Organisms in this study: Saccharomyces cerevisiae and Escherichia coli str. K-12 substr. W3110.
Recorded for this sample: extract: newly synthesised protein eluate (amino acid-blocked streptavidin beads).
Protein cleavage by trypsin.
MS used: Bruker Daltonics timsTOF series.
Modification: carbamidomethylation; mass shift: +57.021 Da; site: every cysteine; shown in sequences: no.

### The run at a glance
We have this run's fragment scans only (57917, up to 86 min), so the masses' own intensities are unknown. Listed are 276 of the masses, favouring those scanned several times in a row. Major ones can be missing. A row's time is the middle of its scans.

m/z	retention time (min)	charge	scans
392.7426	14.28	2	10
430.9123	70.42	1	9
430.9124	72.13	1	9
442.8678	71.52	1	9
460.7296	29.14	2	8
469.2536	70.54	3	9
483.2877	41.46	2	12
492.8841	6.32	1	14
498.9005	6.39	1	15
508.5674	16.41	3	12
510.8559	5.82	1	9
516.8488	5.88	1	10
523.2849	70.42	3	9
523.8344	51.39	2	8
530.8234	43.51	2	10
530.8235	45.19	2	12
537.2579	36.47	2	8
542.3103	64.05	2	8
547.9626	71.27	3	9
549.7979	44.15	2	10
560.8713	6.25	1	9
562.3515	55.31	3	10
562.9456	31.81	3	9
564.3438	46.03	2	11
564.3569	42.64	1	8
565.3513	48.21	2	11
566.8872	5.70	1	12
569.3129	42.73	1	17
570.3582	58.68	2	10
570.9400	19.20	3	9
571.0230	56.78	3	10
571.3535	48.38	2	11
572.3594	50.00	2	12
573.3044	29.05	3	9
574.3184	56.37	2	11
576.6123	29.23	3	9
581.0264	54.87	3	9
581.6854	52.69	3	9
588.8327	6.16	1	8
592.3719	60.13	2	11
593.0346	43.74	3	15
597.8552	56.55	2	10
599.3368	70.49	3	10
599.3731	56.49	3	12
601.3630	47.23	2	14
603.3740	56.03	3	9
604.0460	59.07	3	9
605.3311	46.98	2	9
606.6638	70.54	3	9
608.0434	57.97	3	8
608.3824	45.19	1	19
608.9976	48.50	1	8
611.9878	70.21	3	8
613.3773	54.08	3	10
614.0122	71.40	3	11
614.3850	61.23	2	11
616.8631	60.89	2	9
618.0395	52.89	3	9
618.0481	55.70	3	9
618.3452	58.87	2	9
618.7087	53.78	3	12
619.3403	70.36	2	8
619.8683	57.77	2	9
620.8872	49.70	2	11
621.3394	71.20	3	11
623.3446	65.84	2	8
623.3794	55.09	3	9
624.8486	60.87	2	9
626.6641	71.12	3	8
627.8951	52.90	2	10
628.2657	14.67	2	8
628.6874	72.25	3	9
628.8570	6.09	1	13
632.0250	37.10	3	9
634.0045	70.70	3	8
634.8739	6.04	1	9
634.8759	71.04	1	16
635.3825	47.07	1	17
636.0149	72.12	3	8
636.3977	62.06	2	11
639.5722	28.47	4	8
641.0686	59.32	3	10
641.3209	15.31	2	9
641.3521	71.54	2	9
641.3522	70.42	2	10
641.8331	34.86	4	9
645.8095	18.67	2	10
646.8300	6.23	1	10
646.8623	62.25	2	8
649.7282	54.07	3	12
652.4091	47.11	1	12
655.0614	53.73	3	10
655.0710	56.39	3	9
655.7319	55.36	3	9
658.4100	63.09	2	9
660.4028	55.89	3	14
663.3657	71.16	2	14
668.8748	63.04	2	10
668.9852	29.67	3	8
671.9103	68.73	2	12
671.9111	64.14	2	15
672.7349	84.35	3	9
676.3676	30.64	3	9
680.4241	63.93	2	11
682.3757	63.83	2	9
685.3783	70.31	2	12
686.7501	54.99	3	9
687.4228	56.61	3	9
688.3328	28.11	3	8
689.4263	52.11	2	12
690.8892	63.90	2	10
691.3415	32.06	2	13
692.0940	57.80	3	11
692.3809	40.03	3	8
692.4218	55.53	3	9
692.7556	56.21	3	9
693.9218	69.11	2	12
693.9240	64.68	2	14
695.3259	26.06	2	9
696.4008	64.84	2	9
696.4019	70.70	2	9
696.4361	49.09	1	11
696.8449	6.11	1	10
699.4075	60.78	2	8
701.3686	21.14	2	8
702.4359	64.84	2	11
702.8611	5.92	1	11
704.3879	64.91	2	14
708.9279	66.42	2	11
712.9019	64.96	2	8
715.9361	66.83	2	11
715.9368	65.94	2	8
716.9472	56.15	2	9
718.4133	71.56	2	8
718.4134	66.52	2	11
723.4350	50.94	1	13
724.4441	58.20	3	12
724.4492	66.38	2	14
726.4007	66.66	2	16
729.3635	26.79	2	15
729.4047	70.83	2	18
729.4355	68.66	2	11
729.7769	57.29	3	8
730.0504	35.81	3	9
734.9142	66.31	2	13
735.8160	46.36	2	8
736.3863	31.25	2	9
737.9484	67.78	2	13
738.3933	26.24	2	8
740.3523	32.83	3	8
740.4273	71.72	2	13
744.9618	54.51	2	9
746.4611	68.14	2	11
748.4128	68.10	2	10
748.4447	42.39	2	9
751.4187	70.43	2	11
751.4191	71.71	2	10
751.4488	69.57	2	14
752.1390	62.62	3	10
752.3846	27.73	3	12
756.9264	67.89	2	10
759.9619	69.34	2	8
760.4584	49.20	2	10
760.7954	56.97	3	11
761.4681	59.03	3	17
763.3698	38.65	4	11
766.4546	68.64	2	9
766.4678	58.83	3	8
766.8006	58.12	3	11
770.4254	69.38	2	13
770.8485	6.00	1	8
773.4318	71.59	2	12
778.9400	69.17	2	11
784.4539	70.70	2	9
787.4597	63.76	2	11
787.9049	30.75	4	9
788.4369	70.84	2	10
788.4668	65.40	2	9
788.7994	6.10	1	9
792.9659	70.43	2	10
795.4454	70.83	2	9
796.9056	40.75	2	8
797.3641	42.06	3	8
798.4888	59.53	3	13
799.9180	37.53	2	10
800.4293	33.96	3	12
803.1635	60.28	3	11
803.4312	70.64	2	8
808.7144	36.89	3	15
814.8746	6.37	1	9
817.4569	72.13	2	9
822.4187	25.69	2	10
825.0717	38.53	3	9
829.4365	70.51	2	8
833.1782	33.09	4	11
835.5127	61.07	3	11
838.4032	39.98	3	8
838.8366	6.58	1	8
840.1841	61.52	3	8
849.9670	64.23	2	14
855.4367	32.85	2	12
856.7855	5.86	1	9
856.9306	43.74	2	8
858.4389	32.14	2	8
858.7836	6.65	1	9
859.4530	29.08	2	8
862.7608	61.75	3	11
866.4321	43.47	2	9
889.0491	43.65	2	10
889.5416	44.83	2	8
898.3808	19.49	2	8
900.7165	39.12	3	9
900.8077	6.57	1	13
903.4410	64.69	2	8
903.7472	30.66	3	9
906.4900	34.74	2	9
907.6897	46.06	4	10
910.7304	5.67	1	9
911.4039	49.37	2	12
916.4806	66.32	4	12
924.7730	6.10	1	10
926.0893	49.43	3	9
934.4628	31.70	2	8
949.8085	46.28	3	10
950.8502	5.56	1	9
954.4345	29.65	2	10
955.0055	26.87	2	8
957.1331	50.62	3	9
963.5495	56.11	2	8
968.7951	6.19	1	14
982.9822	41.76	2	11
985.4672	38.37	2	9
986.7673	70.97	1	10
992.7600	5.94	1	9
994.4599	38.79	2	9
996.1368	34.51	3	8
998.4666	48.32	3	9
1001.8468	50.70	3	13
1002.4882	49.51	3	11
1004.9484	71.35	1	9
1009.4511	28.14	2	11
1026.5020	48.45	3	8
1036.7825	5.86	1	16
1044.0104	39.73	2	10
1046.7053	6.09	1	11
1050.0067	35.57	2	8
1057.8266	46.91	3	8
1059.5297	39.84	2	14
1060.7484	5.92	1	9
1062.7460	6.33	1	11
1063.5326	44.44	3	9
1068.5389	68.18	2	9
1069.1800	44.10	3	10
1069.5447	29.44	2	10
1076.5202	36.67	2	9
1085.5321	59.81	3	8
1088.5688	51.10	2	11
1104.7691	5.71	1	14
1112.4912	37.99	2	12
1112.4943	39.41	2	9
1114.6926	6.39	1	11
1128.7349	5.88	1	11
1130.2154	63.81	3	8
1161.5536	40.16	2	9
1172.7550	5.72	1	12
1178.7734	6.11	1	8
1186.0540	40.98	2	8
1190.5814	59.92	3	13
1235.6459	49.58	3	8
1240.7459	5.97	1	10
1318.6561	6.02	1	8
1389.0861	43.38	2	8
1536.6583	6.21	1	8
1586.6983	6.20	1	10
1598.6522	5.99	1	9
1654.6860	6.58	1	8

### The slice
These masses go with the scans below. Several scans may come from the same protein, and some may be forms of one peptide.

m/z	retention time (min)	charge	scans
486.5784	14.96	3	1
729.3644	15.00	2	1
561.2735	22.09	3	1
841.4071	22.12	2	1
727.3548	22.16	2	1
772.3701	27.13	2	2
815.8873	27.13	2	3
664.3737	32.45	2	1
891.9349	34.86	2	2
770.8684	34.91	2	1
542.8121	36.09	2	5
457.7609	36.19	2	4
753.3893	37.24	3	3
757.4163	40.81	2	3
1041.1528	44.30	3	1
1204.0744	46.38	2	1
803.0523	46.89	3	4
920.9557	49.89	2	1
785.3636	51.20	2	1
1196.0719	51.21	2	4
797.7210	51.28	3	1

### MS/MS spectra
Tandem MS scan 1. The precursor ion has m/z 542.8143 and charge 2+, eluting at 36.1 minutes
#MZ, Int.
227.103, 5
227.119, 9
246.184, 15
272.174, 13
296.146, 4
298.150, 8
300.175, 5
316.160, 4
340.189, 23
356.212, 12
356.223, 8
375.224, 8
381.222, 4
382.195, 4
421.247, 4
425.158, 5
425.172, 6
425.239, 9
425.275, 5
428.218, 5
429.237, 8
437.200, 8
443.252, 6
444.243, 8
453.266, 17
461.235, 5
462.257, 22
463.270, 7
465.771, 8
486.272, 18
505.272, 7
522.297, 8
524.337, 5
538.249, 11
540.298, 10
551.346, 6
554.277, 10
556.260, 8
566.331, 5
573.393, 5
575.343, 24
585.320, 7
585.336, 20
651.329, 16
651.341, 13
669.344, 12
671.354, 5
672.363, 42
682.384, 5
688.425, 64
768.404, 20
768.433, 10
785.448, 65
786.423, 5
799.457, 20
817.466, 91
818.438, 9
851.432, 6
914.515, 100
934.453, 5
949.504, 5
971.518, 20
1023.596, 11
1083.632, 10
Shortlist: {"GLPELISEVK": "99%"}
From: Dipeptide-binding protein (dppA, P23847)
Matched peaks:
914.515 → y8
817.466 → y7
688.425 → y6
575.343 → y5
340.189 → internal-LPE
462.257 → y4
799.457 → y7-18
246.184 → y2
669.344 → internal-PELISE
429.237 → internal-ISEV
444.243 → y4-18
375.224 → y3
443.252 → internal-ELIS

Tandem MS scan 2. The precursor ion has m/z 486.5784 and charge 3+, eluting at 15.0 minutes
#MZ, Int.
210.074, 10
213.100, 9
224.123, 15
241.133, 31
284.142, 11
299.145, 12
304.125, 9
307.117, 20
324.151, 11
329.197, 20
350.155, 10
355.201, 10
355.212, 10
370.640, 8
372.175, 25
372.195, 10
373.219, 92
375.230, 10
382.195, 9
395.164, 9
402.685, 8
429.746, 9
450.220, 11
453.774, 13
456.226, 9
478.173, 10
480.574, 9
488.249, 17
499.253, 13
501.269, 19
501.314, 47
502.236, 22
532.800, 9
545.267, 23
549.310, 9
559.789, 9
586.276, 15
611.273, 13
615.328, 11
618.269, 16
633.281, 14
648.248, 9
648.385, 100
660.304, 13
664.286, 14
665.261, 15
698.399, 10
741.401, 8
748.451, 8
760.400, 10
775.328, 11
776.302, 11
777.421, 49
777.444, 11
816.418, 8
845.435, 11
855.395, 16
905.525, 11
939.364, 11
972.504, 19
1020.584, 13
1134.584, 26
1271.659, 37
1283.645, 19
Shortlist: {"WHDNKEFKPTR": "99%"}
From: Dipeptide-binding protein (dppA, P23847)
Matched peaks:
648.385 → y5
373.219 → y3
777.421 → y6
501.314 → y4
1271.659 → y10
1134.584 → y9
664.286 → b5-17
324.151 → b2
905.525 → y7
355.212 → y3-18
760.400 → y6-17
480.574 → precursor-18^3

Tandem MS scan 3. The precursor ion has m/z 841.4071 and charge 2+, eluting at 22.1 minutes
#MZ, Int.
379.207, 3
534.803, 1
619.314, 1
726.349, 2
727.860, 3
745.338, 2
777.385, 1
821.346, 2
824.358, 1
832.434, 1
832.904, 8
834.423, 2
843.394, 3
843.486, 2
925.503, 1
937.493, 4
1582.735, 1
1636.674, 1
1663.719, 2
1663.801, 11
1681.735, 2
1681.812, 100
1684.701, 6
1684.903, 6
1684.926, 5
Shortlist: {"EVSEDGKTYTFHLR": "60%"}
From: Dipeptide-binding protein (dppA, P23847), if the peptide is right
Matched peaks:
1681.812 → precursor
832.904 → precursor-17^2
937.493 → y7
745.338 → b7
619.314 → y10^2

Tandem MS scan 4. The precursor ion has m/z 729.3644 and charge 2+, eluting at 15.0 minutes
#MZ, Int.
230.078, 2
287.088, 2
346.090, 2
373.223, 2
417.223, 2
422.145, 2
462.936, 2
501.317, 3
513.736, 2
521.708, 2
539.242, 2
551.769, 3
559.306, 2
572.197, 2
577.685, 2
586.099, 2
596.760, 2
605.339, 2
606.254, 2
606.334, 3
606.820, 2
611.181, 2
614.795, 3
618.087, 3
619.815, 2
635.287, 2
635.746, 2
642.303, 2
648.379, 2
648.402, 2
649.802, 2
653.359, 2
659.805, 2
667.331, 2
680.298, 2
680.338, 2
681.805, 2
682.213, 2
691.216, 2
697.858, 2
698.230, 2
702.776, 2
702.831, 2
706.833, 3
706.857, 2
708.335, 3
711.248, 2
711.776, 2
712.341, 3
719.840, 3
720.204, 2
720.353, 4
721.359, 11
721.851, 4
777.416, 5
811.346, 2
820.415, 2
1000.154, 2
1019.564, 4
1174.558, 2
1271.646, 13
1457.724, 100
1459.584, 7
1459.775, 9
The same neutral mass as scan 2, in a different charge state and at about the same time. Shared peaks include that scan's y3, y4, y5, y6 and y10.
Shortlist: {"WHDNKEFKPTR": "90%"}
From: Dipeptide-binding protein (dppA, P23847)
Matched peaks:
1457.724 → precursor
1271.646 → y10
777.416 → y6
720.353 → precursor-18^2
1019.564 → y8
501.317 → y4
648.379 → y5
642.303 → b10^2
373.223 → y3

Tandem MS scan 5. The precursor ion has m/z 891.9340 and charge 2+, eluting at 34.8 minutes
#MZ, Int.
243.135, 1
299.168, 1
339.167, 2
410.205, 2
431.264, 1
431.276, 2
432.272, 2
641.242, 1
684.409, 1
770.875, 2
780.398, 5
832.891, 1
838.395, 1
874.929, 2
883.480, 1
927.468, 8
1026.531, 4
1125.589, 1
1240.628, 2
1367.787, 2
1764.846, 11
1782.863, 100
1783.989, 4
Shortlist: {"ELNADDVVFSFDRQK": "99%"}
From: Dipeptide-binding protein (dppA, P23847)
Matched peaks:
1782.863 → precursor
927.468 → y7
780.398 → y6
1026.531 → y8
339.167 → b3-18
1240.628 → y10
410.205 → b4-18
431.276 → y3
770.875 → y13^2
641.242 → b6-17
1125.589 → y9
243.135 → b2
838.395 → b8-18

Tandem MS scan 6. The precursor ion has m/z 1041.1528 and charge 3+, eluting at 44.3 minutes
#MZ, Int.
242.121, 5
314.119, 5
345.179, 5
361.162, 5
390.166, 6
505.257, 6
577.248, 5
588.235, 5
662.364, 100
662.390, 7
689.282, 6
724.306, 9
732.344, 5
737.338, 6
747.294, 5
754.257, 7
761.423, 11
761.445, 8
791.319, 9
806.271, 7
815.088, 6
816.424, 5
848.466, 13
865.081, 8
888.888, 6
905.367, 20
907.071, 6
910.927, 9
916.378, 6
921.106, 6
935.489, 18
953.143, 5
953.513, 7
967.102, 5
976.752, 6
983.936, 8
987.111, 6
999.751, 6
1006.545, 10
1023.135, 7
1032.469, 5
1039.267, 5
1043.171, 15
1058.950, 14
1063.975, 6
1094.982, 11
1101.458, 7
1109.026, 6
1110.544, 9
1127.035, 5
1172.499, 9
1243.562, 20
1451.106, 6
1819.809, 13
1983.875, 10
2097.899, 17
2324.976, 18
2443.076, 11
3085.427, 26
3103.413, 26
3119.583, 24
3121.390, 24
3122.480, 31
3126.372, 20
Shortlist: {"SEGSPEGFNPQLFTSGTTYDASSVPLYNR": "90%"}
From: Dipeptide-binding protein (dppA, P23847)
Matched peaks:
662.364 → y5
905.367 → b9
1243.562 → b12
935.489 → y8
2097.899 → b20-18
848.466 → y7
1819.809 → b18-18
2443.076 → b24-17
761.423 → y6
1006.545 → y9
1983.875 → b19-17
791.319 → b8
1109.026 → y20^2
345.179 → internal-ASSV

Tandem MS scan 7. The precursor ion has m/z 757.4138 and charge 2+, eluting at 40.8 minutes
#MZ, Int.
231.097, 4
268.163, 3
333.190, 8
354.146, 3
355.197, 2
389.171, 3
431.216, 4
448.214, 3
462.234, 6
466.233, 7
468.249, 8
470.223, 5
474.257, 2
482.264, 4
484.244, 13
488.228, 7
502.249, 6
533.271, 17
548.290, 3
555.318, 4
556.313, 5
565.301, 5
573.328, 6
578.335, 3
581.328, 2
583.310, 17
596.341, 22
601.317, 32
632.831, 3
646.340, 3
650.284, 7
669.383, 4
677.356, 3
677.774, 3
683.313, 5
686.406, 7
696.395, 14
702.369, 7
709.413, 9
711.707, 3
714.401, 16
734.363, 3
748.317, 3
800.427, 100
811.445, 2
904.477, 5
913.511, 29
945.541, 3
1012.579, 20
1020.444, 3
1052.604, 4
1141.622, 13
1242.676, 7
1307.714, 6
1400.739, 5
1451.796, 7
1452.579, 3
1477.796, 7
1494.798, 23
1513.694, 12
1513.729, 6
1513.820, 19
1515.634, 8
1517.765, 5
Shortlist: {"IGTTEVIPGLAEKW": "99%"}
From: Dipeptide-binding protein (dppA, P23847)
Matched peaks:
800.427 → y7
601.317 → b6
913.511 → y8
596.341 → internal-PGLAEK
1012.579 → y9
1513.820 → precursor
533.271 → y4
583.310 → b6-18
714.401 → b7
696.395 → b7-18
484.244 → b5-18
1141.622 → y10
333.190 → y2
1242.676 → y11
686.406 → a7
462.234 → y3
502.249 → b5
1400.739 → y13
231.097 → internal-TE
1052.604 → b11
268.163 → internal-IPG
474.257 → a5
355.197 → b4-18

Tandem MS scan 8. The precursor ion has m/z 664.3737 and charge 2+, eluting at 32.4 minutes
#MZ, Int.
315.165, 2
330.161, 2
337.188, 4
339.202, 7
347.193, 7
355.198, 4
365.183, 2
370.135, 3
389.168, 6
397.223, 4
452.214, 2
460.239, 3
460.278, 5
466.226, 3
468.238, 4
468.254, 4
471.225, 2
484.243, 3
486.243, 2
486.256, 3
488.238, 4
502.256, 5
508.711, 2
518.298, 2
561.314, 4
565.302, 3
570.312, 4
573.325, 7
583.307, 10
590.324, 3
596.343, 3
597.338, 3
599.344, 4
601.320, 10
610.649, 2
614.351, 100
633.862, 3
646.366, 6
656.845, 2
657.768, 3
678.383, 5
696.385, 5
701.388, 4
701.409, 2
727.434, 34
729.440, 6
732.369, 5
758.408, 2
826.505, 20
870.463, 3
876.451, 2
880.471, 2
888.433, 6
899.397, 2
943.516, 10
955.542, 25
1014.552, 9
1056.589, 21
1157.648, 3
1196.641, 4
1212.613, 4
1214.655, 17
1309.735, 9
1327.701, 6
Against scan 7, the neutral mass is about 186.08 Da lighter. The peaks in common include scan 7's b5 and b6. Shifted by that mass: that scan's y4 to 347.193 (y3 here), y7 to 614.351 (y6 here), y8 to 727.434 (y7 here), y9 to 826.505 (y8 here), y10 to 955.542 (y9 here).
Shortlist: {"IGTTEVIPGLAEK": "99%"}
From: Dipeptide-binding protein (dppA, P23847)
Matched peaks:
614.351 → y6
727.434 → y7
955.542 → y9
1056.589 → y10
826.505 → y8
1214.655 → y12
601.320 → b6
583.307 → b6-18
573.325 → a6
339.202 → internal-PGLA
347.193 → y3
389.168 → internal-GTTE
460.278 → y4
696.385 → b7-18
502.256 → b5
1196.641 → y12-18
355.198 → b4-18
570.312 → y11-18^2
596.343 → y6-18
484.243 → b5-18
1157.648 → y11
330.161 → y3-17

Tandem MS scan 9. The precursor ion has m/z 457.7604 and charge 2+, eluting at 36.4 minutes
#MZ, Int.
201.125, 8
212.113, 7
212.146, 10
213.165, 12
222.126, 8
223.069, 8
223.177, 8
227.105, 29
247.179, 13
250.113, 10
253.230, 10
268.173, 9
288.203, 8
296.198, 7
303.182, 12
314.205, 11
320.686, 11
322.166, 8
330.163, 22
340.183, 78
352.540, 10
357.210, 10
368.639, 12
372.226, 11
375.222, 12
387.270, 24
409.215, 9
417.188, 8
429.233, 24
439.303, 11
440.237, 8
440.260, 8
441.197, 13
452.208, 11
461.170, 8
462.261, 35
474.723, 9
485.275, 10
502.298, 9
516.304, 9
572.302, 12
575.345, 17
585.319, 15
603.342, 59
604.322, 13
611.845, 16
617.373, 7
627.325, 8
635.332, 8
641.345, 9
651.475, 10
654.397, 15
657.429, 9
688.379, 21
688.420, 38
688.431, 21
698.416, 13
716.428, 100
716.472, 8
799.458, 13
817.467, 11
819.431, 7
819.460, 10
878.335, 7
Against scan 1, this peptide measures about 170.11 Da lighter. The peaks in common include that scan's y3, y4, y5, y6 and y7.
Shortlist: {"PELISEVK": "99%"}
From: Dipeptide-binding protein (dppA, P23847)
Matched peaks:
340.183 → b3
688.420 → y6
462.261 → y4
227.105 → b2
429.233 → internal-ISEV
330.163 → internal-ISE
575.345 → y5
799.458 → y7-18
375.222 → y3
314.205 → internal-LIS
817.467 → y7
357.210 → y3-18
296.198 → internal-LIS-18

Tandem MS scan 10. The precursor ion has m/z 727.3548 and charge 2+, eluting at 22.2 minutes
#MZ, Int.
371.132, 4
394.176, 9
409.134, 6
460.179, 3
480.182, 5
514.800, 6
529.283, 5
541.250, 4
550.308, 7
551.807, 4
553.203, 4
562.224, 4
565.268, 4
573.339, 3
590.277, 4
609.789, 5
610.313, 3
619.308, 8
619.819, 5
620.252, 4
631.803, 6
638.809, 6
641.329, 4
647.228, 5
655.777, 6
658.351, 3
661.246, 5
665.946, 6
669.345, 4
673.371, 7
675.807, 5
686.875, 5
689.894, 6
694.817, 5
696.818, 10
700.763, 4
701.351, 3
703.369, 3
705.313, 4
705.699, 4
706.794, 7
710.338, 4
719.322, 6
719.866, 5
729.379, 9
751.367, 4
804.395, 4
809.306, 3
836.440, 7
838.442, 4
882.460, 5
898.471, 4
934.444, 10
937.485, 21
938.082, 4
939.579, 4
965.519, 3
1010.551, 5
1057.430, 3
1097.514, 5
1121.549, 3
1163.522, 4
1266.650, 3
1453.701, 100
Shortlist: {"SEDGKTYTFHLR": "70%"}
From: Dipeptide-binding protein (dppA, P23847), if the peptide is right
Matched peaks:
1453.701 → precursor
937.485 → y7
619.308 → y10^2
673.371 → y5
836.440 → y6
610.313 → y10-18^2

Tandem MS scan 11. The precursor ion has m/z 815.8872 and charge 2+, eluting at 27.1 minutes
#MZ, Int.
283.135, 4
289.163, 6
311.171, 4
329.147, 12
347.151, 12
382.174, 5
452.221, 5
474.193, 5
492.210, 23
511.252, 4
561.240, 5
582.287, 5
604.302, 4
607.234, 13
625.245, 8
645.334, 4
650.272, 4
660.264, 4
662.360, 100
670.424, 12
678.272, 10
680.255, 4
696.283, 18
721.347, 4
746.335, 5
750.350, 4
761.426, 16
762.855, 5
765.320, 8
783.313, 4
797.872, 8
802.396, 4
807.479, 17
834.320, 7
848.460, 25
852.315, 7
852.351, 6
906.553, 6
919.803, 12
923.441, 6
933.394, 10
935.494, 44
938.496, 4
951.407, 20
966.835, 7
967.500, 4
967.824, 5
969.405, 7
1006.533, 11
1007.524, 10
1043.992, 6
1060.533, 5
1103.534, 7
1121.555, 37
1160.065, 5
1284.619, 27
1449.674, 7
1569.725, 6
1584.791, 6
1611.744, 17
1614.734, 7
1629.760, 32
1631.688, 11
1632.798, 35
Against scan 6, the neutral mass is about 1490.68 Da lighter. Shared peaks include that scan's y5, y6, y7, y8 and y9.
Shortlist: {"SGTTYDASSVPLYNR": "99%"}
From: Dipeptide-binding protein (dppA, P23847)
Matched peaks:
662.360 → y5
935.494 → y8
1121.555 → y10
1284.619 → y11
848.460 → y7
492.210 → b5-18
951.407 → b10-18
696.283 → b7
761.426 → y6
607.234 → b6-18
347.151 → b4
329.147 → b4-18
1006.533 → y9
678.272 → b7-18
625.245 → b6
969.405 → b10
1103.534 → y10-18
289.163 → y2
452.221 → y3
645.334 → y5-17
783.313 → b8

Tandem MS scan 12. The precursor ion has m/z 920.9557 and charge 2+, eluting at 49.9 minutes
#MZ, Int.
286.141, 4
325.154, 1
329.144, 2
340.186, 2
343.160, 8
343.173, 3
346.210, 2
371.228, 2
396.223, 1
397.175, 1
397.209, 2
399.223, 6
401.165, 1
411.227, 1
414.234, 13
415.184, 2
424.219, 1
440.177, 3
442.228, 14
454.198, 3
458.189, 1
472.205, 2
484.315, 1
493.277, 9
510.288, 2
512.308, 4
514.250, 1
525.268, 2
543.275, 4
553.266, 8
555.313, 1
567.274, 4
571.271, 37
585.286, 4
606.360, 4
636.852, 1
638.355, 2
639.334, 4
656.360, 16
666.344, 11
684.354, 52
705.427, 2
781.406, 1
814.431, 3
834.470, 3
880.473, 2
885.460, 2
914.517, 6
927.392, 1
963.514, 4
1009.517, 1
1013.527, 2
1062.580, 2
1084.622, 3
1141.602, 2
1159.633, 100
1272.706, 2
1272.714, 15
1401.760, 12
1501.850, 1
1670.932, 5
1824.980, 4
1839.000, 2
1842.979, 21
Shortlist: unidentified

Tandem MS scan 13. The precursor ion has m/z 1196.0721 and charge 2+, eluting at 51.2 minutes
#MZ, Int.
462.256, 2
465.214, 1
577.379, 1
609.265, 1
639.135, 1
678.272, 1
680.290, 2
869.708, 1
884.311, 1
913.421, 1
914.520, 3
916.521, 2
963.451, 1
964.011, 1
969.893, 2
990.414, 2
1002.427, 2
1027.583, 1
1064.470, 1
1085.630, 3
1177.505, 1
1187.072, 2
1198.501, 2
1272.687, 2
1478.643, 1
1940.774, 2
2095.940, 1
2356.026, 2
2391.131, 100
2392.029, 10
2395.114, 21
Shortlist: {"VSGGSYEYFEGMGLPELISEVK": "90%"}
From: Dipeptide-binding protein (dppA, P23847)
Matched peaks:
2391.131 → precursor
914.520 → y8
1272.687 → y12
462.256 → y4
680.290 → b7
1187.072 → precursor-18^2
990.414 → b9

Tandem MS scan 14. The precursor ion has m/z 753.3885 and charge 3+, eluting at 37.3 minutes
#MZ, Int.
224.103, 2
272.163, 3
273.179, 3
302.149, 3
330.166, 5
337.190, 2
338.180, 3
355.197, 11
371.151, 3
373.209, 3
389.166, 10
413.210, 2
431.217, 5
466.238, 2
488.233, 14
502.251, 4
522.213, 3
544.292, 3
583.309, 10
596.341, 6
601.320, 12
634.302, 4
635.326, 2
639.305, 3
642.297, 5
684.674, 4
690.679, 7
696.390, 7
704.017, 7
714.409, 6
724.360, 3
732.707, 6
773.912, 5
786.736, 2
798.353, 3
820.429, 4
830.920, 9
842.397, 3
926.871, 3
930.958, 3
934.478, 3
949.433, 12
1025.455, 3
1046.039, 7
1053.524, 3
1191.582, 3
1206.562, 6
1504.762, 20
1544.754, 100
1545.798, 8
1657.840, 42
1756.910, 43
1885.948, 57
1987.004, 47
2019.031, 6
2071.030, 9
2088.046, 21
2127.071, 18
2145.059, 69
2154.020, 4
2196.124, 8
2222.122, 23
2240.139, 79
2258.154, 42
Compared with scan 7, the neutral mass is about 744.33 Da heavier. The peaks in common include that scan's b5, b6 and b7. Moved by the same mass: that scan's y3 to 1206.562 (y10 here), y7 to 1544.754 (y14 here), y8 to 1657.840 (y15 here), y9 to 1756.910 (y16 here), y10 to 1885.948 (y17 here).
Shortlist: {"IGTTEVIPGLAEKWEVSEDGK": "99%"}
From: Dipeptide-binding protein (dppA, P23847)
Matched peaks:
1544.754 → y14
2145.059 → y20
1885.948 → y17
1987.004 → y18
1756.910 → y16
1657.840 → y15
2258.154 → precursor
2088.046 → y19
2127.071 → y20-18
949.433 → y8
601.320 → b6
355.197 → b4-18
583.309 → b6-18
389.166 → internal-GTTE
2071.030 → y19-17
696.390 → b7-18
1206.562 → y10
596.341 → internal-PGLAEK
714.409 → b7
330.166 → internal-TEV
431.217 → internal-TTEV
502.251 → b5
634.302 → y6
820.429 → y15-18^2
272.163 → b3
724.360 → y13^2
934.478 → y17-18^2
639.305 → y11^2
373.209 → b4

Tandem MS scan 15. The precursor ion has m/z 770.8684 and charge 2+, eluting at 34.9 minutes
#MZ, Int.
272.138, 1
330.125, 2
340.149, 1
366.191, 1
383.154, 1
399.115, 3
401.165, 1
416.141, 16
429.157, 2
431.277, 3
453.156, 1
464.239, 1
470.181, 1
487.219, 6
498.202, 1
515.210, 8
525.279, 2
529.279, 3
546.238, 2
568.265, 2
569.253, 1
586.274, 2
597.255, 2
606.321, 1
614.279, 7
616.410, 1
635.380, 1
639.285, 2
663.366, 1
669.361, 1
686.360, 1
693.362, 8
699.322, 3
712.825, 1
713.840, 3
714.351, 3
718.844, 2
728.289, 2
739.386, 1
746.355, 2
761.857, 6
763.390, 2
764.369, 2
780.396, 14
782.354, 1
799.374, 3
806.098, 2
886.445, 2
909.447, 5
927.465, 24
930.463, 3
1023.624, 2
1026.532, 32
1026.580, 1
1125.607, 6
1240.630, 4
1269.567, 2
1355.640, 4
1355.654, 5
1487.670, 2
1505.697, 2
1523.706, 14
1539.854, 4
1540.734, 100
Compared with scan 5, the neutral mass is about 242.13 Da lighter. The peaks in common include that scan's y3, y6, y7, y8, y9 and y10.
Shortlist: {"NADDVVFSFDRQK": "99%"}
From: Dipeptide-binding protein (dppA, P23847)
Matched peaks:
1540.734 → precursor
1026.532 → y8
927.465 → y7
416.141 → b4
780.396 → y6
693.362 → y5
515.210 → b5
614.279 → b6
761.857 → precursor-18^2
1125.607 → y9
1355.654 → y11
909.447 → y7-18
1240.630 → y10
431.277 → y3
713.840 → y12^2
529.279 → y4-17
399.115 → b4-17
597.255 → b6-17
464.239 → y7^2
401.165 → internal-ADDV

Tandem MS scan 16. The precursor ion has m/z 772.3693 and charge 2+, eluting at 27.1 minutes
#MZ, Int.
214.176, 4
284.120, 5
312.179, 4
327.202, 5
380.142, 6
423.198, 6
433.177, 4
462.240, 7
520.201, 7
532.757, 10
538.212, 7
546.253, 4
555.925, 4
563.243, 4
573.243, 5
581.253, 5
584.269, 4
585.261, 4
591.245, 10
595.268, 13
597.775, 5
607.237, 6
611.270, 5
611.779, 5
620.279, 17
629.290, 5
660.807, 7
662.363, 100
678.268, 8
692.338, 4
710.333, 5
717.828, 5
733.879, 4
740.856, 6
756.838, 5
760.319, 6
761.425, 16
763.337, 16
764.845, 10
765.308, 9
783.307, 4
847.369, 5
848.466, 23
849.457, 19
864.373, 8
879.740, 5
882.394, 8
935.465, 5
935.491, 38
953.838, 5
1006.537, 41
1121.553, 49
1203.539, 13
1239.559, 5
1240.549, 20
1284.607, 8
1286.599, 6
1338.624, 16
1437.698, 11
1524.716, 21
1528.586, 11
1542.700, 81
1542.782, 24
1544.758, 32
Compared with scan 11, the neutral mass is about 87.04 Da lighter. Shared peaks include that scan's y5, y6, y7, y8, y9, y10 and y11. Moved by the same mass: scan 11's b6 to 538.212 (b5 here).
Shortlist: {"GTTYDASSVPLYNR": "99%"}
From: Dipeptide-binding protein (dppA, P23847)
Matched peaks:
662.363 → y5
1121.553 → y10
1006.537 → y9
935.491 → y8
848.466 → y7
761.425 → y6
591.245 → b6-18
765.308 → b8-18
864.373 → b9-18
1284.607 → y11
678.268 → b7-18
882.394 → b9
520.201 → b5-18
538.212 → b5
380.142 → internal-TYD
783.307 → b8

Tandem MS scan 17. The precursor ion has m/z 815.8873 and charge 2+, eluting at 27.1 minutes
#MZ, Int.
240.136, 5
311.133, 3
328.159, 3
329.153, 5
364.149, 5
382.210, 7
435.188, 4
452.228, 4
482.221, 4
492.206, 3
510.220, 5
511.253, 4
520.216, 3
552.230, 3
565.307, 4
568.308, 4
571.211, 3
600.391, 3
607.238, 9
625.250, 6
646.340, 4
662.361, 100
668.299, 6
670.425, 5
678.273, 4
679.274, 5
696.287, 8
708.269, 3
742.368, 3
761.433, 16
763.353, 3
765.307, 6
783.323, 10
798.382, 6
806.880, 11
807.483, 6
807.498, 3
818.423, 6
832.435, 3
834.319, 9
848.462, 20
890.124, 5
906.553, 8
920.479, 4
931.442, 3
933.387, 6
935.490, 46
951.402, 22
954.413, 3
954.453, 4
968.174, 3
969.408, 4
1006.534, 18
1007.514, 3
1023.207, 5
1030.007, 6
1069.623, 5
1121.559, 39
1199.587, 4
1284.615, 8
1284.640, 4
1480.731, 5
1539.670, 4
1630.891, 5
The same precursor as scan 11 and at about the same time. Shared peaks include that scan's y3, y5, y6, y7, y8, y9, y10 and y11.
Shortlist: {"SGTTYDASSVPLYNR": "99%"}
From: Dipeptide-binding protein (dppA, P23847)
Matched peaks:
662.361 → y5
935.490 → y8
1121.559 → y10
951.402 → b10-18
848.462 → y7
1006.534 → y9
761.433 → y6
806.880 → precursor-18^2
783.323 → b8
607.238 → b6-18
1284.615 → y11
696.287 → b7
625.250 → b6
765.307 → b8-18
510.220 → b5
452.228 → y3
482.221 → a5
678.273 → b7-18
969.408 → b10
565.307 → y4
492.206 → b5-18
763.353 → y14-18^2

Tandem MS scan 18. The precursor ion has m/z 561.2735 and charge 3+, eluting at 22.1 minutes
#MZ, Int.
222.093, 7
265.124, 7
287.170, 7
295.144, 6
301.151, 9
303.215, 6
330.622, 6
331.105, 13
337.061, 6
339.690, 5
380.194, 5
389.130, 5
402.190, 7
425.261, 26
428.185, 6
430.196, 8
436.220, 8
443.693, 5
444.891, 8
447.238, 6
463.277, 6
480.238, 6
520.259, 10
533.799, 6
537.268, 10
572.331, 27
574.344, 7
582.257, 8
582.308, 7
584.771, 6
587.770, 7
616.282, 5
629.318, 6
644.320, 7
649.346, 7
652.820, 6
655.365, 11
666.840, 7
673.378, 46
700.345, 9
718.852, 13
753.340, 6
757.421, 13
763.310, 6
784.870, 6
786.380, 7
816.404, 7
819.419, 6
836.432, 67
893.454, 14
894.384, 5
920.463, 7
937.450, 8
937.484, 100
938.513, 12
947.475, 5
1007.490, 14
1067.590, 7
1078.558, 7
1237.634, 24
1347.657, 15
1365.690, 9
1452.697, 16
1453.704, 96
Shortlist: {"EVSEDGKTYTFHLR": "99%"}
From: Dipeptide-binding protein (dppA, P23847)
Matched peaks:
937.484 → y7
1453.704 → y12
836.432 → y6
673.378 → y5
572.331 → y4
425.261 → y3
1237.634 → y10
718.852 → y12-17^2
655.365 → y5-18
301.151 → internal-DGK
287.170 → internal-GKT
920.463 → y7-17
819.419 → y6-17
389.130 → internal-SEDG

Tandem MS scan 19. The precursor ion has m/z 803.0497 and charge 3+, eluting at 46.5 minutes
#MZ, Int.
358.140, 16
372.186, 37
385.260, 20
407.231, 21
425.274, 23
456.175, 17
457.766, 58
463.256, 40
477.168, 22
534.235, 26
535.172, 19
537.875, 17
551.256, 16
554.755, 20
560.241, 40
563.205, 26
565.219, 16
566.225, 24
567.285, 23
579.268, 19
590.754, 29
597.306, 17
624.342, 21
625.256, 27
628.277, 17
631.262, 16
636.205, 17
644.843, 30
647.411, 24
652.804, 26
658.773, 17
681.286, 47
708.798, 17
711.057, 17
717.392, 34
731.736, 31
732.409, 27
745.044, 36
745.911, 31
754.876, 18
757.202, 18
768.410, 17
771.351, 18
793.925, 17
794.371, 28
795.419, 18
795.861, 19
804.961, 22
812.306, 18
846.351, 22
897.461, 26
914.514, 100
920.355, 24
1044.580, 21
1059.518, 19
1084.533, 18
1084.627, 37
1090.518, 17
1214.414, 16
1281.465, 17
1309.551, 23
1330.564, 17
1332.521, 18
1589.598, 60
Shortlist: {"VSGGSYEYFEGM[+15.9949]GLPELISEVK": "60%"}
From: Dipeptide-binding protein (dppA, P23847), if the peptide is right
Matched peaks:
914.514 → y8
457.766 → y8^2
1084.627 → y10
644.843 → y12^2
551.256 → b6

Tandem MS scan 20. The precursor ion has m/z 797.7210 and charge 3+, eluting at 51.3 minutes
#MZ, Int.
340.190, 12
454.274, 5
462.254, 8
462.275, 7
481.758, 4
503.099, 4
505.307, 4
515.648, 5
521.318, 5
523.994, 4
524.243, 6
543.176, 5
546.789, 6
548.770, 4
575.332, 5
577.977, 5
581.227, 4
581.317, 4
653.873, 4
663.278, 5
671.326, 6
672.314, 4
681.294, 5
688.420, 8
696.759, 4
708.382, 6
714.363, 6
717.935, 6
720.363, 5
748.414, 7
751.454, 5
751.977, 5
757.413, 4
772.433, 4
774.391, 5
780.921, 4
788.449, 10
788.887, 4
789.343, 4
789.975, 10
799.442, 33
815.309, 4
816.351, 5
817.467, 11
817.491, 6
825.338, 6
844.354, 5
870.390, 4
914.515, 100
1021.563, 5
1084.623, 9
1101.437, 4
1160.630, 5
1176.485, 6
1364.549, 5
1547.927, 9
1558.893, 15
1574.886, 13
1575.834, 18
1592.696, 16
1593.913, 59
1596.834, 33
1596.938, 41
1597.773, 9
Compared with scan 1, this peptide measures about 1306.53 Da heavier. The peaks in common include that scan's y4, y5, y6, y7 and y8.
Shortlist: {"VSGGSYEYFEGMGLPELISEVK": "90%"}
From: Dipeptide-binding protein (dppA, P23847)
Matched peaks:
914.515 → y8
799.442 → y7-18
817.467 → y7
1084.623 → y10
688.420 → y6
462.254 → y4
825.338 → b8-18
1176.485 → b11
1364.549 → b13
575.332 → y5
505.307 → y9-18^2
1101.437 → b10-18

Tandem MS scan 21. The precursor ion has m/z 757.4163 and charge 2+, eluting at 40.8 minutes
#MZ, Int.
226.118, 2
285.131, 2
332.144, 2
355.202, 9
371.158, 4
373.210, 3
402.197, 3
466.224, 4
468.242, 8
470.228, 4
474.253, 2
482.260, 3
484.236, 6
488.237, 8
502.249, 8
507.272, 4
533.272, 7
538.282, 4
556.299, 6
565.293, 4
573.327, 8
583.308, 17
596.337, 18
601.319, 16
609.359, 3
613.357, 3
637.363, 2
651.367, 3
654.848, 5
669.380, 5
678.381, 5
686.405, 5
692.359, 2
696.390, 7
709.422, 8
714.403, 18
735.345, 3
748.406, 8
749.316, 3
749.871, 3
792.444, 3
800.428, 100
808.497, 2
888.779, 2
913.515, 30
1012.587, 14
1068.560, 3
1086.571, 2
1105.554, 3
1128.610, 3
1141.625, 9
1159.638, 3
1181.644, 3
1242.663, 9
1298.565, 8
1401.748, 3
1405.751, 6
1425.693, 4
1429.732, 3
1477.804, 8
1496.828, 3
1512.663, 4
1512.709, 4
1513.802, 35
The same precursor as scan 7 and at about the same time. The peaks in common include that scan's b6, b7, y4, y7, y8, y9, y10 and y11.
Shortlist: {"IGTTEVIPGLAEKW": "99%"}
From: Dipeptide-binding protein (dppA, P23847)
Matched peaks:
800.428 → y7
913.515 → y8
714.403 → b7
596.337 → internal-PGLAEK
583.308 → b6-18
601.319 → b6
1012.587 → y9
355.202 → b4-18
1242.663 → y11
1141.625 → y10
573.327 → a6
748.406 → precursor-18^2
502.249 → b5
468.242 → internal-PGLAE
696.390 → b7-18
533.272 → y4
484.236 → b5-18
686.405 → a7
1181.644 → b12
373.210 → b4
332.144 → internal-TTE
692.359 → y13-17^2
474.253 → a5

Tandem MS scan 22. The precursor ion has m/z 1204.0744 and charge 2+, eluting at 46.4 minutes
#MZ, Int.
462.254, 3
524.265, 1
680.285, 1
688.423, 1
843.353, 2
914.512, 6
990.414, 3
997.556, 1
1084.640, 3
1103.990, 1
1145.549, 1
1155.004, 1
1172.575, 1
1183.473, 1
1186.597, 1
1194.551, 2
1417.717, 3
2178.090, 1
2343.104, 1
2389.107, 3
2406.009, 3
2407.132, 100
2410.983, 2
Compared with scan 20, this peptide measures about 15.99 Da heavier. Recurring here: that scan's y4, y6 and y8.
Shortlist: {"VSGGSYEYFEGM[+15.9949]GLPELISEVK": "90%"}
From: Dipeptide-binding protein (dppA, P23847)
Matched peaks:
2407.132 → precursor
914.512 → y8
1417.717 → y13
462.254 → y4
990.414 → b9
843.353 → b8
680.285 → b7
688.423 → y6

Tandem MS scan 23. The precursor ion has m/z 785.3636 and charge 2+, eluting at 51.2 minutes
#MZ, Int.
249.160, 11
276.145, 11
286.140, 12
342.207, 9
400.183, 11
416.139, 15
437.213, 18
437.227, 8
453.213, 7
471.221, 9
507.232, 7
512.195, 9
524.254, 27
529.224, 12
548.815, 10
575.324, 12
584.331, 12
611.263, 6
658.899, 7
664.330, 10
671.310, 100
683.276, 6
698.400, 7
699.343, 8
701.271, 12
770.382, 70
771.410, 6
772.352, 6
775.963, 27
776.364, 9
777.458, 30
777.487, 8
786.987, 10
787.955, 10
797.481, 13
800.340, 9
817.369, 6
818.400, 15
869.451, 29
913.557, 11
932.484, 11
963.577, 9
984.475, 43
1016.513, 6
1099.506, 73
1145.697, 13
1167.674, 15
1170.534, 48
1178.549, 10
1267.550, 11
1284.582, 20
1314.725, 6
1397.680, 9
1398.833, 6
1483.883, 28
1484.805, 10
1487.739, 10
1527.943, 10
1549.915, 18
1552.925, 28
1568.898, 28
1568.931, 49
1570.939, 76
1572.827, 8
Shortlist: {"[+43.0058]-ELNADDVVFSFDR": "90%"}
From: Dipeptide-binding protein (dppA, P23847)
Matched peaks:
671.310 → y5
1099.506 → y9
770.382 → y6
1170.534 → y10
984.475 → y8
869.451 → y7
524.254 → y4
1284.582 → y11
437.213 → y3
416.139 → internal-NADD
286.140 → b2
701.271 → b6
1267.550 → y11-17
400.183 → b3
776.364 → precursor-18^2
1397.680 → y12
800.340 → b7
471.221 → b4
699.343 → y12^2
453.213 → b4-18

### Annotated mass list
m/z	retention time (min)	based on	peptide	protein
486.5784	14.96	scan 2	WHDNKEFKPTR	dppA
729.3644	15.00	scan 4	WHDNKEFKPTR	dppA
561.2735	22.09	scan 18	EVSEDGKTYTFHLR	dppA
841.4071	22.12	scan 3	EVSEDGKTYTFHLR (uncertain)	dppA, if the peptide is right
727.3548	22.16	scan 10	SEDGKTYTFHLR (uncertain)	dppA, if the peptide is right
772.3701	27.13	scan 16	GTTYDASSVPLYNR	dppA
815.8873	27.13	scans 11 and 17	SGTTYDASSVPLYNR	dppA
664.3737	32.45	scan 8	IGTTEVIPGLAEK	dppA
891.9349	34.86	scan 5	ELNADDVVFSFDRQK	dppA
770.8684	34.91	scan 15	NADDVVFSFDRQK	dppA
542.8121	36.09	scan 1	GLPELISEVK	dppA
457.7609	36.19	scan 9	PELISEVK	dppA
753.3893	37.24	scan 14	IGTTEVIPGLAEKWEVSEDGK	dppA
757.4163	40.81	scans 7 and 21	IGTTEVIPGLAEKW	dppA
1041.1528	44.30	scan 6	SEGSPEGFNPQLFTSGTTYDASSVPLYNR	dppA
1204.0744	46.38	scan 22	VSGGSYEYFEGM[+15.9949]GLPELISEVK	dppA
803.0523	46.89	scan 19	VSGGSYEYFEGM[+15.9949]GLPELISEVK (uncertain)	dppA, if the peptide is right
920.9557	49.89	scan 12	no label	-
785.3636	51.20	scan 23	[+43.0058]-ELNADDVVFSFDR	dppA
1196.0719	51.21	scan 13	VSGGSYEYFEGMGLPELISEVK	dppA
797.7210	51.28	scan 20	VSGGSYEYFEGMGLPELISEVK	dppA

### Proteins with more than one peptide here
- Scans 1, 2, 4, 5, 6, 7, 8, 9, 11, 13, 14, 15, 16, 17, 18, 20, 21, 22 and 23: 14 peptides of Dipeptide-binding protein (dppA, P23847). These scans cover residues 35-63, 69-96, 101-126 and 135-156 of its 535 residues. Scans 3, 10 and 19 may belong here too.